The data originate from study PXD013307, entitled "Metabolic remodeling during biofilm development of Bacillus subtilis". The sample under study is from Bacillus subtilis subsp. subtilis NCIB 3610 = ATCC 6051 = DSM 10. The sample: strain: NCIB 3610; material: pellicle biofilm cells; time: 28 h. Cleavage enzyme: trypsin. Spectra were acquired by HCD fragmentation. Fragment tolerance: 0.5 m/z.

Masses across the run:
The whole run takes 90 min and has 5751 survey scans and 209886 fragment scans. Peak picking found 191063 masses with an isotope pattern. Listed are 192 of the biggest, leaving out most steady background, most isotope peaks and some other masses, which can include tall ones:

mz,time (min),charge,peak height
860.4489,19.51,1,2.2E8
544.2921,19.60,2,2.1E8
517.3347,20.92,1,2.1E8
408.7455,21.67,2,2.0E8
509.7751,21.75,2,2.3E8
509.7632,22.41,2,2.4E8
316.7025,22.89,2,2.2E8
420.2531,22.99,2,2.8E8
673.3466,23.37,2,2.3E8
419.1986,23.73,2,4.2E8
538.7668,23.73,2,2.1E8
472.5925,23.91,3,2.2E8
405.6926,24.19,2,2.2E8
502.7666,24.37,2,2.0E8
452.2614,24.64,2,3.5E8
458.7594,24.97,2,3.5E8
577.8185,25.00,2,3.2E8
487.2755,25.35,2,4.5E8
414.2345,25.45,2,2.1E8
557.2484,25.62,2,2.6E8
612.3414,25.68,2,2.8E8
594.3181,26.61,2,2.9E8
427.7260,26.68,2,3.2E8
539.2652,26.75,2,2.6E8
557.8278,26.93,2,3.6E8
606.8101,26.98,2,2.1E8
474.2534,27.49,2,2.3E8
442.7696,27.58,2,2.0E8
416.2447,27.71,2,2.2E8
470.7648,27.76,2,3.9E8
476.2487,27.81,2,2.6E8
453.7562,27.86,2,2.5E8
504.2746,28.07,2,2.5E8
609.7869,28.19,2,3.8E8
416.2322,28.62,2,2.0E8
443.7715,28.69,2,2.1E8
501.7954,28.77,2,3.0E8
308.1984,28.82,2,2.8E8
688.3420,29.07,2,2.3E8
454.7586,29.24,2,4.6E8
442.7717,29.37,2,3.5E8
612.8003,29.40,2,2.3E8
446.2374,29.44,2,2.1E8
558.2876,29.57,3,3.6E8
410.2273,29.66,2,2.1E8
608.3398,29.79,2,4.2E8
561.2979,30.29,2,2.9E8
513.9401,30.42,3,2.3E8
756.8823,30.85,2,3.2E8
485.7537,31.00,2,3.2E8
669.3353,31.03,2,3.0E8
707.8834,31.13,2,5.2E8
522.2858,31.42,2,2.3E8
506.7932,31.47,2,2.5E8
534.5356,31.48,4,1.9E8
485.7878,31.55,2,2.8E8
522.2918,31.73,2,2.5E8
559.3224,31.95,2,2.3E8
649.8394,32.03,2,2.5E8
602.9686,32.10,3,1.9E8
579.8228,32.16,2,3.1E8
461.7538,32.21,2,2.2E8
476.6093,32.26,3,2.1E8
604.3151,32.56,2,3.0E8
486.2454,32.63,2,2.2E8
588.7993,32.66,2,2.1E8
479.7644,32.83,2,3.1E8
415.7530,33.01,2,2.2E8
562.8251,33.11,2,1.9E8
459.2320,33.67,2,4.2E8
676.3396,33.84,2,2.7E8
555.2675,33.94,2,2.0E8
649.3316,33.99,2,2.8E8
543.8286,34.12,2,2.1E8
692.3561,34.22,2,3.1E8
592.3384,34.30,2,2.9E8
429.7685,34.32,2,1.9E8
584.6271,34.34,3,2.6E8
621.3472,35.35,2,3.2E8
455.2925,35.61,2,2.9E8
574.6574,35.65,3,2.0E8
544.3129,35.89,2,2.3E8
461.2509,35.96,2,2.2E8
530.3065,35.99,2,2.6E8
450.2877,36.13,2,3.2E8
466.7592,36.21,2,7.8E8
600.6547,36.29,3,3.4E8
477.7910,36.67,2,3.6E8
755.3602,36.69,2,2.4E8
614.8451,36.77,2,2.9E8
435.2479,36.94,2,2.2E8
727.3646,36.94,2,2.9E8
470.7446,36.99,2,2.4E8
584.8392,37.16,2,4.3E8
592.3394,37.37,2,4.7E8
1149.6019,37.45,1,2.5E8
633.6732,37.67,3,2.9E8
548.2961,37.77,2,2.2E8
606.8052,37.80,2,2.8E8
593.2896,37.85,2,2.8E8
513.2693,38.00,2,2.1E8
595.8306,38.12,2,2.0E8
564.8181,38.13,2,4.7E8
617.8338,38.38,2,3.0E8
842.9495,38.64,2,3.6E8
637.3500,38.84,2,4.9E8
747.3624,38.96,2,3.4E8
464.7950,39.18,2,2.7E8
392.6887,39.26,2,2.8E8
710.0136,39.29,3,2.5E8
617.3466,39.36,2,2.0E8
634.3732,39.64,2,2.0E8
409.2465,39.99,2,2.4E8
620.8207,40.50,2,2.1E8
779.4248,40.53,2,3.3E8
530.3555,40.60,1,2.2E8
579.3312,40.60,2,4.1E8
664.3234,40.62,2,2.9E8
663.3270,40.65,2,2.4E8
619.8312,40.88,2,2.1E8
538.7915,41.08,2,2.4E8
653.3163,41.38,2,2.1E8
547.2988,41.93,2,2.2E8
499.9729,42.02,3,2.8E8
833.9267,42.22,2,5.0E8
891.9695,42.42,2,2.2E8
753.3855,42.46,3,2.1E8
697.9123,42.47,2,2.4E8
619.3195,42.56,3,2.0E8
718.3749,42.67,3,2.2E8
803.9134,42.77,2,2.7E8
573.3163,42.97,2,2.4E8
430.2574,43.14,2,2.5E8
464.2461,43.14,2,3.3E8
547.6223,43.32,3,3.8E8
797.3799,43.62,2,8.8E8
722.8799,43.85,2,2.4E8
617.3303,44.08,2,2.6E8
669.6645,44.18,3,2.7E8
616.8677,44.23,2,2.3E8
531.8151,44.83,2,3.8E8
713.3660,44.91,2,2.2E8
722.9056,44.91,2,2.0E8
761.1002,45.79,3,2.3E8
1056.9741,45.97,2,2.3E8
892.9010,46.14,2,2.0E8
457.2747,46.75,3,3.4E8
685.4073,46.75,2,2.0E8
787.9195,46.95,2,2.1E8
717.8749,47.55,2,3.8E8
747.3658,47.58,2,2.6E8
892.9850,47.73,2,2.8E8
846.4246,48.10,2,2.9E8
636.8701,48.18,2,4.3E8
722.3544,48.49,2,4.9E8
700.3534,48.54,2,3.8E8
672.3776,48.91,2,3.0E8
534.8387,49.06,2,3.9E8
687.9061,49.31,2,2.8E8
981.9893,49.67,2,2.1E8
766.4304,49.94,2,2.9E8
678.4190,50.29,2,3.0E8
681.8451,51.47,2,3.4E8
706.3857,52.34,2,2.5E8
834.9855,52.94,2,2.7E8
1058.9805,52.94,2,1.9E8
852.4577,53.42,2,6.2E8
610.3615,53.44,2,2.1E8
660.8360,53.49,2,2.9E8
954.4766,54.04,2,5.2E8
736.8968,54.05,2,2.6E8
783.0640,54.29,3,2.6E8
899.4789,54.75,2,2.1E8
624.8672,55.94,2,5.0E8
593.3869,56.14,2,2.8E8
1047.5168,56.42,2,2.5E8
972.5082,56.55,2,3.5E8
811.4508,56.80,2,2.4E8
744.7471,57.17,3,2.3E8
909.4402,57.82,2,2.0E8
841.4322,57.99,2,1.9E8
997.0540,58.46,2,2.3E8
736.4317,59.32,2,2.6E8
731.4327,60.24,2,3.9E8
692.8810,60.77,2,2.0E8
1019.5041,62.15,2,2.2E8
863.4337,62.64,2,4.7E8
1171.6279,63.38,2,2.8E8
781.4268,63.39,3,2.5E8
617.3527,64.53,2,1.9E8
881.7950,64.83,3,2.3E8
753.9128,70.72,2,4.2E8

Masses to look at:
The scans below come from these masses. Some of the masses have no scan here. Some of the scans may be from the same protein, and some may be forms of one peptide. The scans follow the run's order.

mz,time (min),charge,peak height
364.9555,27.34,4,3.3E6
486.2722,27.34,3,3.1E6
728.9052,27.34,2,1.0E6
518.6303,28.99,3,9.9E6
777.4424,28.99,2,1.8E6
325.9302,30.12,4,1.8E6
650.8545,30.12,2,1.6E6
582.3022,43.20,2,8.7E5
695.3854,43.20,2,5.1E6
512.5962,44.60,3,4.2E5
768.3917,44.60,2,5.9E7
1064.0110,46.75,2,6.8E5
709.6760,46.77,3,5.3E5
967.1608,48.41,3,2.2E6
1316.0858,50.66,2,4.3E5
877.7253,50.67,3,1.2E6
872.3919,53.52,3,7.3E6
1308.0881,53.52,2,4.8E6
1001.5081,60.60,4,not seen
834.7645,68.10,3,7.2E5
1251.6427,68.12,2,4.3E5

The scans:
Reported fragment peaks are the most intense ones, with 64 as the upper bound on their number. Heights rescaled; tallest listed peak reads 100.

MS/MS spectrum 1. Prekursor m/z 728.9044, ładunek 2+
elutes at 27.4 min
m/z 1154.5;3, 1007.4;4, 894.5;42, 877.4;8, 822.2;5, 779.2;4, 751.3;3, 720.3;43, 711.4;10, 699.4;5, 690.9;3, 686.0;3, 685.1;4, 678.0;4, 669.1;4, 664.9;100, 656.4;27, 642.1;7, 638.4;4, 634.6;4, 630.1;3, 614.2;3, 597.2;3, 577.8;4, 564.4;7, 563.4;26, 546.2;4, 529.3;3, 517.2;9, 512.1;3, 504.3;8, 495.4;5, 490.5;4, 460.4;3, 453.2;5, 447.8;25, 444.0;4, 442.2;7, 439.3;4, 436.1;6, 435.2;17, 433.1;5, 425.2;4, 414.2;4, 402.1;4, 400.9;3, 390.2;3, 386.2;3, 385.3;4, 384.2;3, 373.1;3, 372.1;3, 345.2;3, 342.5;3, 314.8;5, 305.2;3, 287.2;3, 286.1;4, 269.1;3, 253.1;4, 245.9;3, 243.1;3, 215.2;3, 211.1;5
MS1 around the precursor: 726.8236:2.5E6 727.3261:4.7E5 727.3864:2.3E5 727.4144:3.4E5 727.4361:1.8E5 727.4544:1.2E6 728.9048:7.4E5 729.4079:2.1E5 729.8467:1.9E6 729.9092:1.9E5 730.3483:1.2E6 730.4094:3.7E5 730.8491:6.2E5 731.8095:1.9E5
Likeliest peptide: RVGESIHDIFRK - 0.99
Protein: Ribonuclease J1 (rnjA, Q45493)
Fragment annotation: 414.2 = a4; 425.2 = b4-17; 442.2 = b4; 447.8 = b8^2; 512.1 = b5-17; 529.3 = b5; 563.4 = y4; 564.4 = y4+i; 720.3 = precursor-18^2; 877.4 = b8-17; 894.5 = b8; 1154.5 = b10

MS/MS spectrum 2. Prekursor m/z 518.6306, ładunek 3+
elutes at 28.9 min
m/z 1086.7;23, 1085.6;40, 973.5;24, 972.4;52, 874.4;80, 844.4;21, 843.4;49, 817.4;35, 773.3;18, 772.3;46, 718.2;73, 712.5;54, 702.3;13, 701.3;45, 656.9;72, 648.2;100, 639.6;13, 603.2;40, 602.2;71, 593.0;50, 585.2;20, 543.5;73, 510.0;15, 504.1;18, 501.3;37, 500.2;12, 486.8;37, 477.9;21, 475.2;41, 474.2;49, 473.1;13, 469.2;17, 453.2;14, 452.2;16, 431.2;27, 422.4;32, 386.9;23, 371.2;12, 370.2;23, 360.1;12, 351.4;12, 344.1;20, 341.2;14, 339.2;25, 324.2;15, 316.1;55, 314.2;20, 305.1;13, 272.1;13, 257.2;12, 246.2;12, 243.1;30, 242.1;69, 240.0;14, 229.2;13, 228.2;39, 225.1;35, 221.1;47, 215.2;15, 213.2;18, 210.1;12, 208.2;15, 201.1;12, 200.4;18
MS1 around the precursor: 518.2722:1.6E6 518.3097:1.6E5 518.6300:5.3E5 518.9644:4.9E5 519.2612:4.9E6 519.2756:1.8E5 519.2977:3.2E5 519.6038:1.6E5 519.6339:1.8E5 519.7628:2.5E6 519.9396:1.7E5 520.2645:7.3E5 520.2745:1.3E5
Likeliest peptide: LQQVIEAAVQNGRK - 0.99
Protein: Ribonuclease J1 (rnjA, Q45493)
Fragment annotation: 242.1 = b2; 360.1 = y3; 370.2 = b3; 386.9 = y7^2; 422.4 = y8^2; 452.2 = b4-17; 469.2 = b4; 474.2 = y4; 477.9 = y9-18^2; 486.8 = y9^2; 543.5 = y10^2; 593.0 = y11^2; 602.2 = y5; 656.9 = y12^2; 701.3 = y6; 702.3 = y6+i; 772.3 = y7; 773.3 = y7+i; 843.4 = y8; 844.4 = y8+i; 972.4 = y9; 973.5 = y9+i; 1085.6 = y10; 1086.7 = y10+i

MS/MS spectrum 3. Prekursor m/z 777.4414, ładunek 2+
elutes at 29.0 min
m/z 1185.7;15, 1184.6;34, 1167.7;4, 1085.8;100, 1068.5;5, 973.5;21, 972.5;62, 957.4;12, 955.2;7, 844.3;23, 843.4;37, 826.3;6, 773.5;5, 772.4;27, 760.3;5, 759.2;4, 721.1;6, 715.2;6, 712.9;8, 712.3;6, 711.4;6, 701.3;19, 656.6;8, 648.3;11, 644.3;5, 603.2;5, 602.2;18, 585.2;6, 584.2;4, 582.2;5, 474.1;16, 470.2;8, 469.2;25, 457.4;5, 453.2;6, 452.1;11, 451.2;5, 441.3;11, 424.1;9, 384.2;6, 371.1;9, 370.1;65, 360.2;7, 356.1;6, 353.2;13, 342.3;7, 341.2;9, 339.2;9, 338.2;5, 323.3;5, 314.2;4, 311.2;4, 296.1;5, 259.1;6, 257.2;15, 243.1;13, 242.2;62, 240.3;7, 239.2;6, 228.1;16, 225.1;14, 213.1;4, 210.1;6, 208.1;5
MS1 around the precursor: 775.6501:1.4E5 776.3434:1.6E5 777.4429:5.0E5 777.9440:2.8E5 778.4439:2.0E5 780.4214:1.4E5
The same neutral mass as scan 2, in a different charge state and at about the same time. Recurring here: that scan's b4, y3, y4, y5, y6, y7, y8 and y9.
Likeliest peptide: LQQVIEAAVQNGRK - 0.99
Protein: Ribonuclease J1 (rnjA, Q45493)
Fragment annotation: 225.1 = b2-17; 242.2 = b2; 353.2 = b3-17; 360.2 = y3; 370.1 = b3; 371.1 = b3+i; 441.3 = a4; 451.2 = b4-18; 452.1 = b4-17; 469.2 = b4; 470.2 = b4+i; 474.1 = y4; 582.2 = b5; 585.2 = y5-17; 602.2 = y5; 603.2 = y5+i; 701.3 = y6; 711.4 = b6; 772.4 = y7; 773.5 = y7+i; 826.3 = y8-17; 843.4 = y8; 844.3 = y8+i; 972.5 = y9; 973.5 = y9+i; 1068.5 = y10-17; 1167.7 = y11-17; 1184.6 = y11; 1185.7 = y11+i

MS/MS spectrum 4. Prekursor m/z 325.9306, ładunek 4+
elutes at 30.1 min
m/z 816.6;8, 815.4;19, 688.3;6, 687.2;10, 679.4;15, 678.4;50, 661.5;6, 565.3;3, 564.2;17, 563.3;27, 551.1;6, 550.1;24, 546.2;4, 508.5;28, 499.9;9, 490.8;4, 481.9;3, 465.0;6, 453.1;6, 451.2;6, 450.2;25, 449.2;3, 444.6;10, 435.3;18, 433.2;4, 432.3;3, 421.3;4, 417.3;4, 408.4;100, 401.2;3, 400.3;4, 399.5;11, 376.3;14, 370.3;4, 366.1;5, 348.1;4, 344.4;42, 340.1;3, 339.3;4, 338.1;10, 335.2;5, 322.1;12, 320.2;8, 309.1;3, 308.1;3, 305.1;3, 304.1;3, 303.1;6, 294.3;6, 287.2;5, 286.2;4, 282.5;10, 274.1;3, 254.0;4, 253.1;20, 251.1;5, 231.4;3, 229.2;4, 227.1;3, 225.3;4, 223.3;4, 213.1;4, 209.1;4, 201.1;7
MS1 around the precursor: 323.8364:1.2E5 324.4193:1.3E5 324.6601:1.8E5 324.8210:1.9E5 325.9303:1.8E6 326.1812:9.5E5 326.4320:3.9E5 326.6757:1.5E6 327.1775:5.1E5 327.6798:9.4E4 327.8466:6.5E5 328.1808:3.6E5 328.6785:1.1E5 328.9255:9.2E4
Likeliest peptide: VGESIHDIFRK - 0.99
Protein: Ribonuclease J1 (rnjA, Q45493)
Fragment annotation: 408.4 = y6^2; 433.2 = y3-17; 450.2 = y3; 451.2 = y3+i; 508.5 = y8^2; 563.3 = y4; 678.4 = y5; 679.4 = y5+i; 815.4 = y6; 816.6 = y6+i

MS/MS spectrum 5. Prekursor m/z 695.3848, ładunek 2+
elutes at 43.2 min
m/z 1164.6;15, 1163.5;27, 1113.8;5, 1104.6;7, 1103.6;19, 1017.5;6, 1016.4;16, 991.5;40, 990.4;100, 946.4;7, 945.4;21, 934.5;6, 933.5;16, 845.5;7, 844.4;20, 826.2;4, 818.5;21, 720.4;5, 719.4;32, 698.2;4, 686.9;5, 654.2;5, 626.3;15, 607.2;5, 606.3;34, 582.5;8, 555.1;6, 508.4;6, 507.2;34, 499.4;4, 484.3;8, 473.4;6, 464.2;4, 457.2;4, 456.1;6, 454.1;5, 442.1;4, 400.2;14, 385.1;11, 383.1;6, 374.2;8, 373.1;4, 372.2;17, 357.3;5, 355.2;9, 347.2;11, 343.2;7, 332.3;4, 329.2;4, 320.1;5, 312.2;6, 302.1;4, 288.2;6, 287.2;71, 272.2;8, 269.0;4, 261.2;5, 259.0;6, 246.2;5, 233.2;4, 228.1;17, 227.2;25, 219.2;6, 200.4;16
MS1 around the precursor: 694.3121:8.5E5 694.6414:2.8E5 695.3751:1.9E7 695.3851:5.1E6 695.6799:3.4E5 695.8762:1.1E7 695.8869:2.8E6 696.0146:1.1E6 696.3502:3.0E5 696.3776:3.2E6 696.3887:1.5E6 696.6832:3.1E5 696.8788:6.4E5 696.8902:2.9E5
Likeliest peptide: IIFATFASNIHR - 0.99
Protein: Ribonuclease J1 (rnjA, Q45493)
Fragment annotation: 227.2 = b2; 312.2 = y2; 374.2 = b3; 473.4 = y8^2; 626.3 = y5; 844.4 = y7; 845.5 = y7+i; 945.4 = y8; 946.4 = y8+i; 1016.4 = y9; 1017.5 = y9+i; 1163.5 = y10; 1164.6 = y10+i

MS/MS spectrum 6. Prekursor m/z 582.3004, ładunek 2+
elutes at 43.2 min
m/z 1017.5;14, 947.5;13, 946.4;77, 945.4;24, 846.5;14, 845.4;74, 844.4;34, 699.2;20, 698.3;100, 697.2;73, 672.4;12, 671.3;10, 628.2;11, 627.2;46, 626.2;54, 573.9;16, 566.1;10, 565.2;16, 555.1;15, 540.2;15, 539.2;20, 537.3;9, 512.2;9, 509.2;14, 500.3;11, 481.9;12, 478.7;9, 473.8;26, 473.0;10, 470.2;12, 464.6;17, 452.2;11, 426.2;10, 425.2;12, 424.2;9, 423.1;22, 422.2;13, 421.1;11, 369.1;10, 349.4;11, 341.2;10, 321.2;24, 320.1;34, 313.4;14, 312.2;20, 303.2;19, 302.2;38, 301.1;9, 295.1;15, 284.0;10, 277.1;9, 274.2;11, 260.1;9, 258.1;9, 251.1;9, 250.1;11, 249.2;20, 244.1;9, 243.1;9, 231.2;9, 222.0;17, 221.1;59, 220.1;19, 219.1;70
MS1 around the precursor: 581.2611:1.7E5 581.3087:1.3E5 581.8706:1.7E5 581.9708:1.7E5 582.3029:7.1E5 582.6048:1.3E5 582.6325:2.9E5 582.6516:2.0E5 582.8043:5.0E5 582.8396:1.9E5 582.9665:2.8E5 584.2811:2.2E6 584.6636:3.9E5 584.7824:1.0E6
Against scan 5, the neutral mass is about 226.17 Da lighter. The two peak together, so the shorter may have broken off the longer in the ion source. The peaks in common include scan 5's y2, y5, y7 and y8.
Likeliest peptide: FATFASNIHR - 0.99
Protein: Ribonuclease J1 (rnjA, Q45493)
Fragment annotation: 219.1 = b2; 312.2 = y2; 320.1 = b3; 425.2 = y3; 539.2 = y4; 626.2 = y5; 697.2 = y6; 844.4 = y7; 945.4 = y8

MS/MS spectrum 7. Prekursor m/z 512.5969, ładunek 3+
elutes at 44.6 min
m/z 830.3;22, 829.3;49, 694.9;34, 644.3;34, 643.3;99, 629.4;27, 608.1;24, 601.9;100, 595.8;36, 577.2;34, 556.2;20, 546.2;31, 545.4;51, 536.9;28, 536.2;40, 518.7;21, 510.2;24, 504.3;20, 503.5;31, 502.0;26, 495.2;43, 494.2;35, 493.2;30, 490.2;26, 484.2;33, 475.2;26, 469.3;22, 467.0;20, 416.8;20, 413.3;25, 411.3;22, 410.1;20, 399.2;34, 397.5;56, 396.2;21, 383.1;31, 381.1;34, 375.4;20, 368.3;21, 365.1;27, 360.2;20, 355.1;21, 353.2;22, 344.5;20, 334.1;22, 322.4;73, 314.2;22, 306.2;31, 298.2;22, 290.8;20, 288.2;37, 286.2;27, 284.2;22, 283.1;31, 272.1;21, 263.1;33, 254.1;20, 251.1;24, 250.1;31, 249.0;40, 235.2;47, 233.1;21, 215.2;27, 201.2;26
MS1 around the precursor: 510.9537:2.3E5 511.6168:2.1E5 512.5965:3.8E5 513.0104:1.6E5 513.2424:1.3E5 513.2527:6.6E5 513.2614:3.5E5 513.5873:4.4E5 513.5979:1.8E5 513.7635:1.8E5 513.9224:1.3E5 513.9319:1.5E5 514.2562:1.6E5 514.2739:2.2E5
Likeliest peptide: FDFTPVGEPANLTK - 0.99
Protein: Ribonuclease J1 (rnjA, Q45493)
Fragment annotation: 235.2 = a2; 263.1 = b2; 383.1 = b7^2; 410.1 = b3; 475.2 = y4; 608.1 = b5; 643.3 = y6; 644.3 = y6+i; 694.9 = y13^2; 829.3 = y8; 830.3 = y8+i

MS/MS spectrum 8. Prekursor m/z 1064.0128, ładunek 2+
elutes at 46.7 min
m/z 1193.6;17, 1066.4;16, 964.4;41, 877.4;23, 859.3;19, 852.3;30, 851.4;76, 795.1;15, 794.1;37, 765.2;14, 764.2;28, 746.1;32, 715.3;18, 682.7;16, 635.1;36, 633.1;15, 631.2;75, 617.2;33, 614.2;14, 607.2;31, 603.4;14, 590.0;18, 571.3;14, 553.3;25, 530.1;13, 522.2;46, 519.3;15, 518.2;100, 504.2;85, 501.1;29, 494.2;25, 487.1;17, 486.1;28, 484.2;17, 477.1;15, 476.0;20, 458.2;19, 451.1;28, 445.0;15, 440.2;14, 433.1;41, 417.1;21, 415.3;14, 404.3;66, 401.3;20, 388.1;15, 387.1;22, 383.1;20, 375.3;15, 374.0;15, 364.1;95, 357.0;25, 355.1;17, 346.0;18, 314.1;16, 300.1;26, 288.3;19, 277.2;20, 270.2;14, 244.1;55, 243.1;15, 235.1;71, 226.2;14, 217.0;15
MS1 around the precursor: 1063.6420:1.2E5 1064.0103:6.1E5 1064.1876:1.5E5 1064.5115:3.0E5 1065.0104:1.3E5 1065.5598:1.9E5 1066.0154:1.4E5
Likeliest peptide: SM[Oxidation]ESAIEIGQTLGYINC[Carbamidomethyl]PK - 0.99
Protein: Ribonuclease J1 (rnjA, Q45493)
Fragment annotation: 217.0 = b2-18; 235.1 = b2; 244.1 = y2; 346.0 = b3-18; 364.1 = b3; 404.3 = y3; 433.1 = b4-18; 451.1 = b4; 494.2 = a5; 501.1 = y4-17; 504.2 = b5-18; 518.2 = y4; 519.3 = y4+i; 522.2 = b5; 607.2 = a6; 617.2 = b6-18; 631.2 = y5; 635.1 = b6; 764.2 = b7; 765.2 = b7+i; 851.4 = y7; 852.3 = y7+i; 859.3 = b8-18; 877.4 = b8; 964.4 = y8; 1193.6 = y10

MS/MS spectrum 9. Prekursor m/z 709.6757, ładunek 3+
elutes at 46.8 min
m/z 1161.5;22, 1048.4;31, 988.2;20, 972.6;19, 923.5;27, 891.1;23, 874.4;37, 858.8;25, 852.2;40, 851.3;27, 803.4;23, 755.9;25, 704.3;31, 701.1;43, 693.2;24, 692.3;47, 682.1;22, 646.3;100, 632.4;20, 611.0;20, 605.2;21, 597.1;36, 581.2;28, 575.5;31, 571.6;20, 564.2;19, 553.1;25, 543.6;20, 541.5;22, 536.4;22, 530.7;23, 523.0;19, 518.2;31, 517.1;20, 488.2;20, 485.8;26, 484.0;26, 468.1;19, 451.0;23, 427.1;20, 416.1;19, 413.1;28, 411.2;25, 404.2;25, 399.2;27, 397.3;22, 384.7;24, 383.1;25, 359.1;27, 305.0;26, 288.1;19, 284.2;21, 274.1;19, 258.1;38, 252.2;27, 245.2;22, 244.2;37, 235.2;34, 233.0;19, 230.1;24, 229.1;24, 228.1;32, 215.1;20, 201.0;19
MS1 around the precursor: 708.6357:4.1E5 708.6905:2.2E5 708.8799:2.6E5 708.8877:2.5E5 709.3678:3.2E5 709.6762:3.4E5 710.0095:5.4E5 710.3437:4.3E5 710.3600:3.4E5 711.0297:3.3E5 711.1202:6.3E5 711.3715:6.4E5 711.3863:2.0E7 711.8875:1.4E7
The same neutral mass as scan 8, at another charge and at about the same time. Recurring here: scan 8's b2, b4, y2, y3, y4 and y7.
Likeliest peptide: SM[Oxidation]ESAIEIGQTLGYINC[Carbamidomethyl]PK - 0.99
Protein: Ribonuclease J1 (rnjA, Q45493)
Fragment annotation: 235.2 = b2; 244.2 = y2; 404.2 = y3; 451.0 = b4; 468.1 = b9^2; 518.2 = y4; 523.0 = b10-18^2; 597.1 = y10^2; 803.4 = y14^2; 851.3 = y7

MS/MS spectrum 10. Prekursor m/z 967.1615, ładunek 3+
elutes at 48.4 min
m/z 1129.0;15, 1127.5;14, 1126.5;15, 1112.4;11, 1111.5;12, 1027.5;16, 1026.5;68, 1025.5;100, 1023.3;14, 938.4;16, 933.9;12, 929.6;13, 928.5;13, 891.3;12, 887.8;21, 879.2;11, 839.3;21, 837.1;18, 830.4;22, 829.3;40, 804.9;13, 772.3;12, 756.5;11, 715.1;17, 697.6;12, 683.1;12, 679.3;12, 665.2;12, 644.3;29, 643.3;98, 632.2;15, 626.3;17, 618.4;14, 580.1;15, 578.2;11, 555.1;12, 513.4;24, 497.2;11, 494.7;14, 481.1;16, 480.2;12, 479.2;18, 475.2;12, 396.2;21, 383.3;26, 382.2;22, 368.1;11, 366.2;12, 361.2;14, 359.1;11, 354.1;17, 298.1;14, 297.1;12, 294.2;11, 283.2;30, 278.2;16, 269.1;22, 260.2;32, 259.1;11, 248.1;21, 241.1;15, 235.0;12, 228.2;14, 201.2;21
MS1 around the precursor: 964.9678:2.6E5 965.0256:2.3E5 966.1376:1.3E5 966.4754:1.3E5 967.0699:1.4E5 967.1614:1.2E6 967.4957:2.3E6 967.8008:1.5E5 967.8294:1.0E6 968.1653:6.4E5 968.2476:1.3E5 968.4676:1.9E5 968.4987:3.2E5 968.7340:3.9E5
Compared with scan 7, this peptide measures about 1363.69 Da heavier. Shared peaks include scan 7's y4, y6 and y8.
Likeliest peptide: TPPGNIVHTGDFKFDFTPVGEPANLTK - 0.99
Protein: Ribonuclease J1 (rnjA, Q45493)
Fragment annotation: 248.1 = y2; 278.2 = b3-18; 361.2 = y3; 475.2 = y4; 513.4 = y10^2; 580.1 = b6; 643.3 = y6; 644.3 = y6+i; 679.3 = b7; 683.1 = b13^2; 756.5 = b14^2; 772.3 = y7; 829.3 = y8; 830.4 = y8+i; 928.5 = y9; 1025.5 = y10; 1026.5 = y10+i; 1111.5 = y20^2; 1126.5 = y11; 1129.0 = b21^2

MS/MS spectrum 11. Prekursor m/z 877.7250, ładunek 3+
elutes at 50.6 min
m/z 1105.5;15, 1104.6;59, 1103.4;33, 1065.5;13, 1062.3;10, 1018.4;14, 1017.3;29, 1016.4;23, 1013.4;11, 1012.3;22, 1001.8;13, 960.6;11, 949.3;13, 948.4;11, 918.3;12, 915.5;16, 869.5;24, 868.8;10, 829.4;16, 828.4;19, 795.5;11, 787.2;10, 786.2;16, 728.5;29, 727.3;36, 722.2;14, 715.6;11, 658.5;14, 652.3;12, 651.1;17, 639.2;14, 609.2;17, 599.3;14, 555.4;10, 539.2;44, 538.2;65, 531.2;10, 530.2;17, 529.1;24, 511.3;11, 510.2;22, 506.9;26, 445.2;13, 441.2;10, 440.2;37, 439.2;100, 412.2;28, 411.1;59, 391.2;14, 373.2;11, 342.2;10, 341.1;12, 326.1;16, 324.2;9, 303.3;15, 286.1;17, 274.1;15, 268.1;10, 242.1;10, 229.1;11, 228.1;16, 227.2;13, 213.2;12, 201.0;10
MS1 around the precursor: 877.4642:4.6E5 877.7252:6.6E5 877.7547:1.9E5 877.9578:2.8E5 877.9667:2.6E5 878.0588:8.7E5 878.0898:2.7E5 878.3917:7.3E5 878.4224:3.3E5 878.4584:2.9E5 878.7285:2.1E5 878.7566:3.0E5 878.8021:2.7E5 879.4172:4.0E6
Likeliest peptide: EGVLC[Carbamidomethyl]LLSDSTNSENPEFTM[Oxidation]SER - 0.90
Protein: Ribonuclease J1 (rnjA, Q45493)
Fragment annotation: 268.1 = b3-18; 286.1 = b3; 373.2 = y3-18; 391.2 = y3; 506.9 = y8^2; 538.2 = y4; 639.2 = y5; 786.2 = y6; 787.2 = y6+i; 915.5 = y7; 1012.3 = y8; 1013.4 = y8+i

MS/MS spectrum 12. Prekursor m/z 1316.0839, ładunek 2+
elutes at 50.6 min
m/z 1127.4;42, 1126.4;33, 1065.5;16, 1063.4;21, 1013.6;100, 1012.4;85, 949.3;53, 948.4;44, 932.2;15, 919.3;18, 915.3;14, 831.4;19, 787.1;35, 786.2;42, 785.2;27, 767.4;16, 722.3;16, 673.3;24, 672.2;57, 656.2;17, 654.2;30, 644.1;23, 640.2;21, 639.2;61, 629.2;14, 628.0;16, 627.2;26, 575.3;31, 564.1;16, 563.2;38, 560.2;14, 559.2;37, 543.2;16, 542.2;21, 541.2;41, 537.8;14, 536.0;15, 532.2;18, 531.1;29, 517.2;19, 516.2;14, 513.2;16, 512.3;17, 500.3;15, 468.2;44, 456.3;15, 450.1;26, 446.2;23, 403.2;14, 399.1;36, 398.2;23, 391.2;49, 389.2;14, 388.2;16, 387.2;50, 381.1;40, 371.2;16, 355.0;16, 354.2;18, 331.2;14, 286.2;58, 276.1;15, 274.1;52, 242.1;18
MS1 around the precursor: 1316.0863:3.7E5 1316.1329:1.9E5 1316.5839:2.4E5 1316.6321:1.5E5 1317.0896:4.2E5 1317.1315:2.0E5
The same neutral mass as scan 11, at another charge and at about the same time. Shared peaks include scan 11's b3, y3, y5, y6, y7 and y8.
Likeliest peptide: EGVLC[Carbamidomethyl]LLSDSTNSENPEFTM[Oxidation]SER - 0.99
Protein: Ribonuclease J1 (rnjA, Q45493)
Fragment annotation: 286.2 = b3; 371.2 = a4; 381.1 = b4-18; 391.2 = y3; 399.1 = b4; 531.1 = a5; 541.2 = b5-18; 559.2 = b5; 560.2 = b5+i; 639.2 = y5; 640.2 = y5+i; 644.1 = a6; 654.2 = b6-18; 672.2 = b6; 673.3 = b6+i; 767.4 = b7-18; 785.2 = b7; 786.2 = y6; 915.3 = y7; 1012.4 = y8; 1126.4 = y9

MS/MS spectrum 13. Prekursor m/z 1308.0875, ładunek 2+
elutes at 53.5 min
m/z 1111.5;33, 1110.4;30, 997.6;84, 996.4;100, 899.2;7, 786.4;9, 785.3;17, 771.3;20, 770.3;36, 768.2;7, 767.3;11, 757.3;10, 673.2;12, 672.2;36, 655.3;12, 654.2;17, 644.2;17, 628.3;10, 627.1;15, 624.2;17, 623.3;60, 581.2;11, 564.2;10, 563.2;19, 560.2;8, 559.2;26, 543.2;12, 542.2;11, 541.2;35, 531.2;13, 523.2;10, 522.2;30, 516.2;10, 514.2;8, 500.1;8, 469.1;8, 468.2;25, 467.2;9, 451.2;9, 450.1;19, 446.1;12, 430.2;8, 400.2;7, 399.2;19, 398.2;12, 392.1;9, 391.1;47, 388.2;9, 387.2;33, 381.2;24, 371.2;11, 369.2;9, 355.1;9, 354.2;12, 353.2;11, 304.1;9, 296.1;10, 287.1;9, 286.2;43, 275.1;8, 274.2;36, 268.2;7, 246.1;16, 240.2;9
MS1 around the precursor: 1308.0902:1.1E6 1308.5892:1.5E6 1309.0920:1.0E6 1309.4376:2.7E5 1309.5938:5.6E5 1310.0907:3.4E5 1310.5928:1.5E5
Against scan 11, this peptide measures about 15.99 Da lighter. Shared peaks include that scan's b3 and y3. Moved by the same mass: that scan's y4 to 522.2, y5 to 623.3, y6 to 770.3, y7 to 899.2, y8 to 996.4.
Likeliest peptide: EGVLC[Carbamidomethyl]LLSDSTNSENPEFTMSER - 0.99
Protein: Ribonuclease J1 (rnjA, Q45493)
Fragment annotation: 268.2 = b3-18; 286.2 = b3; 304.1 = y2; 371.2 = a4; 381.2 = b4-18; 391.1 = y3; 392.1 = y3+i; 399.2 = b4; 400.2 = b4+i; 522.2 = y4; 523.2 = y4+i; 531.2 = a5; 541.2 = b5-18; 542.2 = b5-18+i; 559.2 = b5; 560.2 = b5+i; 623.3 = y5; 624.2 = y5+i; 654.2 = b6-18; 672.2 = b6; 673.2 = b6+i; 757.3 = a7; 767.3 = b7-18; 770.3 = y6; 771.3 = y6+i; 785.3 = b7; 786.4 = b7+i; 899.2 = y7; 996.4 = y8; 1110.4 = y9

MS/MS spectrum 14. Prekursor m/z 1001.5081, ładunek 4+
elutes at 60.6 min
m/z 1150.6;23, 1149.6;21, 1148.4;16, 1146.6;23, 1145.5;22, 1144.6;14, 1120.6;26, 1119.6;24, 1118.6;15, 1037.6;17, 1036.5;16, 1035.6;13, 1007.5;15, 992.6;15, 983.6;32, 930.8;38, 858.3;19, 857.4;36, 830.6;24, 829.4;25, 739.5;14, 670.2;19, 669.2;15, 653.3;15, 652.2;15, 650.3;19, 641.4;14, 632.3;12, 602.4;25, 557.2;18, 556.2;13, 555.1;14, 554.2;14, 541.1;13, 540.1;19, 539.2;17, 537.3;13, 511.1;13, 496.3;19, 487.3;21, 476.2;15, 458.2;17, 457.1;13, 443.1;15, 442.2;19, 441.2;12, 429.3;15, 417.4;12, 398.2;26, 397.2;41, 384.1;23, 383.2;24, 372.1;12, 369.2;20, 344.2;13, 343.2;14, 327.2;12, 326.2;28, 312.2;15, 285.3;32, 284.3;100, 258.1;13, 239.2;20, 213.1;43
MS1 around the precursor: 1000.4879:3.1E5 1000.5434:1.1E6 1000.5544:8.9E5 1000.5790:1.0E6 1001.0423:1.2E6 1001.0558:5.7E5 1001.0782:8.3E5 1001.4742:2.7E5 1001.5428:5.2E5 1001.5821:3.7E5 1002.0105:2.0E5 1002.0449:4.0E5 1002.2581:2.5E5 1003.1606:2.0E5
Likeliest peptide: no peptide assigned

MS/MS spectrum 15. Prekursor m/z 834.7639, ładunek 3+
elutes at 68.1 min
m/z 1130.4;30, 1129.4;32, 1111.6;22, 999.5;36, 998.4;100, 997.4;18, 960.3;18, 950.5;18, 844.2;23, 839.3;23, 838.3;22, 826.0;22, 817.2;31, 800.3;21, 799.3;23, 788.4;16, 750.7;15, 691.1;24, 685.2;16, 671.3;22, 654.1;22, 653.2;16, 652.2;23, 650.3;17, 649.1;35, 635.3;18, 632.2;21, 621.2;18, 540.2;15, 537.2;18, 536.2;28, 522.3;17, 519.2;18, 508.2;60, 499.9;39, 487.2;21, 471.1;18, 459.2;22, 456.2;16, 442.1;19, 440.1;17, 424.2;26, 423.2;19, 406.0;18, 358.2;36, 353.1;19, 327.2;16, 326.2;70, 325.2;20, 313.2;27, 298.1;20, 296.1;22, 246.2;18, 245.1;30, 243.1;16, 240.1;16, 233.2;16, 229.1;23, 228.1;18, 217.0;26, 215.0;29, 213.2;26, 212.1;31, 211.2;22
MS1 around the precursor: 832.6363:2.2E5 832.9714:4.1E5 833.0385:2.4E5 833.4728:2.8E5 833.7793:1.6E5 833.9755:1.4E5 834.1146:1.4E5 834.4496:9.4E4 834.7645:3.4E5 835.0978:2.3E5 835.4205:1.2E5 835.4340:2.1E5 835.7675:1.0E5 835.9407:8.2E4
Likeliest peptide: FPEDELLGIDYVIPDYTYLVK - 0.90
Protein: Ribonuclease J1 (rnjA, Q45493)
Fragment annotation: 217.0 = a2; 228.1 = y2-18; 229.1 = y2-17; 245.1 = b2; 471.1 = b4-18; 499.9 = y8^2; 522.3 = y4; 844.2 = b7; 998.4 = y8; 999.5 = y8+i; 1111.6 = y9

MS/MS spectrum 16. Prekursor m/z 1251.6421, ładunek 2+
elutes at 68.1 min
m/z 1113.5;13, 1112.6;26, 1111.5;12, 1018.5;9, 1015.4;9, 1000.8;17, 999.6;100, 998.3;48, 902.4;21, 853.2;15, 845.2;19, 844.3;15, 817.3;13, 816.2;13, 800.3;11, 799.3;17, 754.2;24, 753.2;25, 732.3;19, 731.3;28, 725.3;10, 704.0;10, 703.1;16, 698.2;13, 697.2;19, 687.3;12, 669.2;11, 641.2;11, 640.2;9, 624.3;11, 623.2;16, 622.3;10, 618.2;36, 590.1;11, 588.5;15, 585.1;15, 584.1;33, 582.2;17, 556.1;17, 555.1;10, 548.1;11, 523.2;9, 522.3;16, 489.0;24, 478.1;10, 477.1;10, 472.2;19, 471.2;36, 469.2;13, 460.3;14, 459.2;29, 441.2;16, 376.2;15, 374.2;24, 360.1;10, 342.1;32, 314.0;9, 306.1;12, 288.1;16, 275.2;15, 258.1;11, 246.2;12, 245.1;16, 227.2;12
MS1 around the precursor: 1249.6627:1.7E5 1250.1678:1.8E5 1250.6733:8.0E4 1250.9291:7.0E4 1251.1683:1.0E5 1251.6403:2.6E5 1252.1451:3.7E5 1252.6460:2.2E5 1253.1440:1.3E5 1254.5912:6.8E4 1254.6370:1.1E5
The same neutral mass as scan 15, at another charge and at about the same time. Recurring here: scan 15's b2, b7, y4 and y8.
Likeliest peptide: FPEDELLGIDYVIPDYTYLVK - 0.99
Protein: Ribonuclease J1 (rnjA, Q45493)
Fragment annotation: 245.1 = b2; 246.2 = y2; 374.2 = b3; 471.2 = b4-18; 522.3 = y4; 618.2 = b5; 623.2 = y5; 731.3 = b6; 844.3 = b7; 998.3 = y8; 1111.5 = y9 or b10-18

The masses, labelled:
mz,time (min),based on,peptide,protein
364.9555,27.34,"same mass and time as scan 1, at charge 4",RVGESIHDIFRK,rnjA
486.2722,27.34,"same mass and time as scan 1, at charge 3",RVGESIHDIFRK,rnjA
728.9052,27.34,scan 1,RVGESIHDIFRK,rnjA
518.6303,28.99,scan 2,LQQVIEAAVQNGRK,rnjA
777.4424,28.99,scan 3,LQQVIEAAVQNGRK,rnjA
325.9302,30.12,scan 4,VGESIHDIFRK,rnjA
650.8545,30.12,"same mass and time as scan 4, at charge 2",VGESIHDIFRK,rnjA
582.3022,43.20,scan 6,FATFASNIHR,rnjA
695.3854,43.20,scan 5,IIFATFASNIHR,rnjA
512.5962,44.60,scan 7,FDFTPVGEPANLTK,rnjA
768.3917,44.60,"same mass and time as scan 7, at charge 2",FDFTPVGEPANLTK,rnjA
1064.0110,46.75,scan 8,SM[Oxidation]ESAIEIGQTLGYINC[Carbamidomethyl]PK,rnjA
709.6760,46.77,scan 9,SM[Oxidation]ESAIEIGQTLGYINC[Carbamidomethyl]PK,rnjA
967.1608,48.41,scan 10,TPPGNIVHTGDFKFDFTPVGEPANLTK,rnjA
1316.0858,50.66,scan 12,EGVLC[Carbamidomethyl]LLSDSTNSENPEFTM[Oxidation]SER,rnjA
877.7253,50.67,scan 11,EGVLC[Carbamidomethyl]LLSDSTNSENPEFTM[Oxidation]SER,rnjA
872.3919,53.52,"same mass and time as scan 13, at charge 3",EGVLC[Carbamidomethyl]LLSDSTNSENPEFTMSER,rnjA
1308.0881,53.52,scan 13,EGVLC[Carbamidomethyl]LLSDSTNSENPEFTMSER,rnjA
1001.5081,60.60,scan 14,unknown,-
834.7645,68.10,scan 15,FPEDELLGIDYVIPDYTYLVK,rnjA
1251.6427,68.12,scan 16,FPEDELLGIDYVIPDYTYLVK,rnjA

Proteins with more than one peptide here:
- Scans 1, 2, 3, 4, 5, 6, 7, 8, 9, 10, 11, 12, 13, 15 and 16: 10 peptides of Ribonuclease J1 (rnjA, Q45493). These scans cover residues 42-62, 154-180, 187-221, 226-251 and 258-276 of its 555 residues.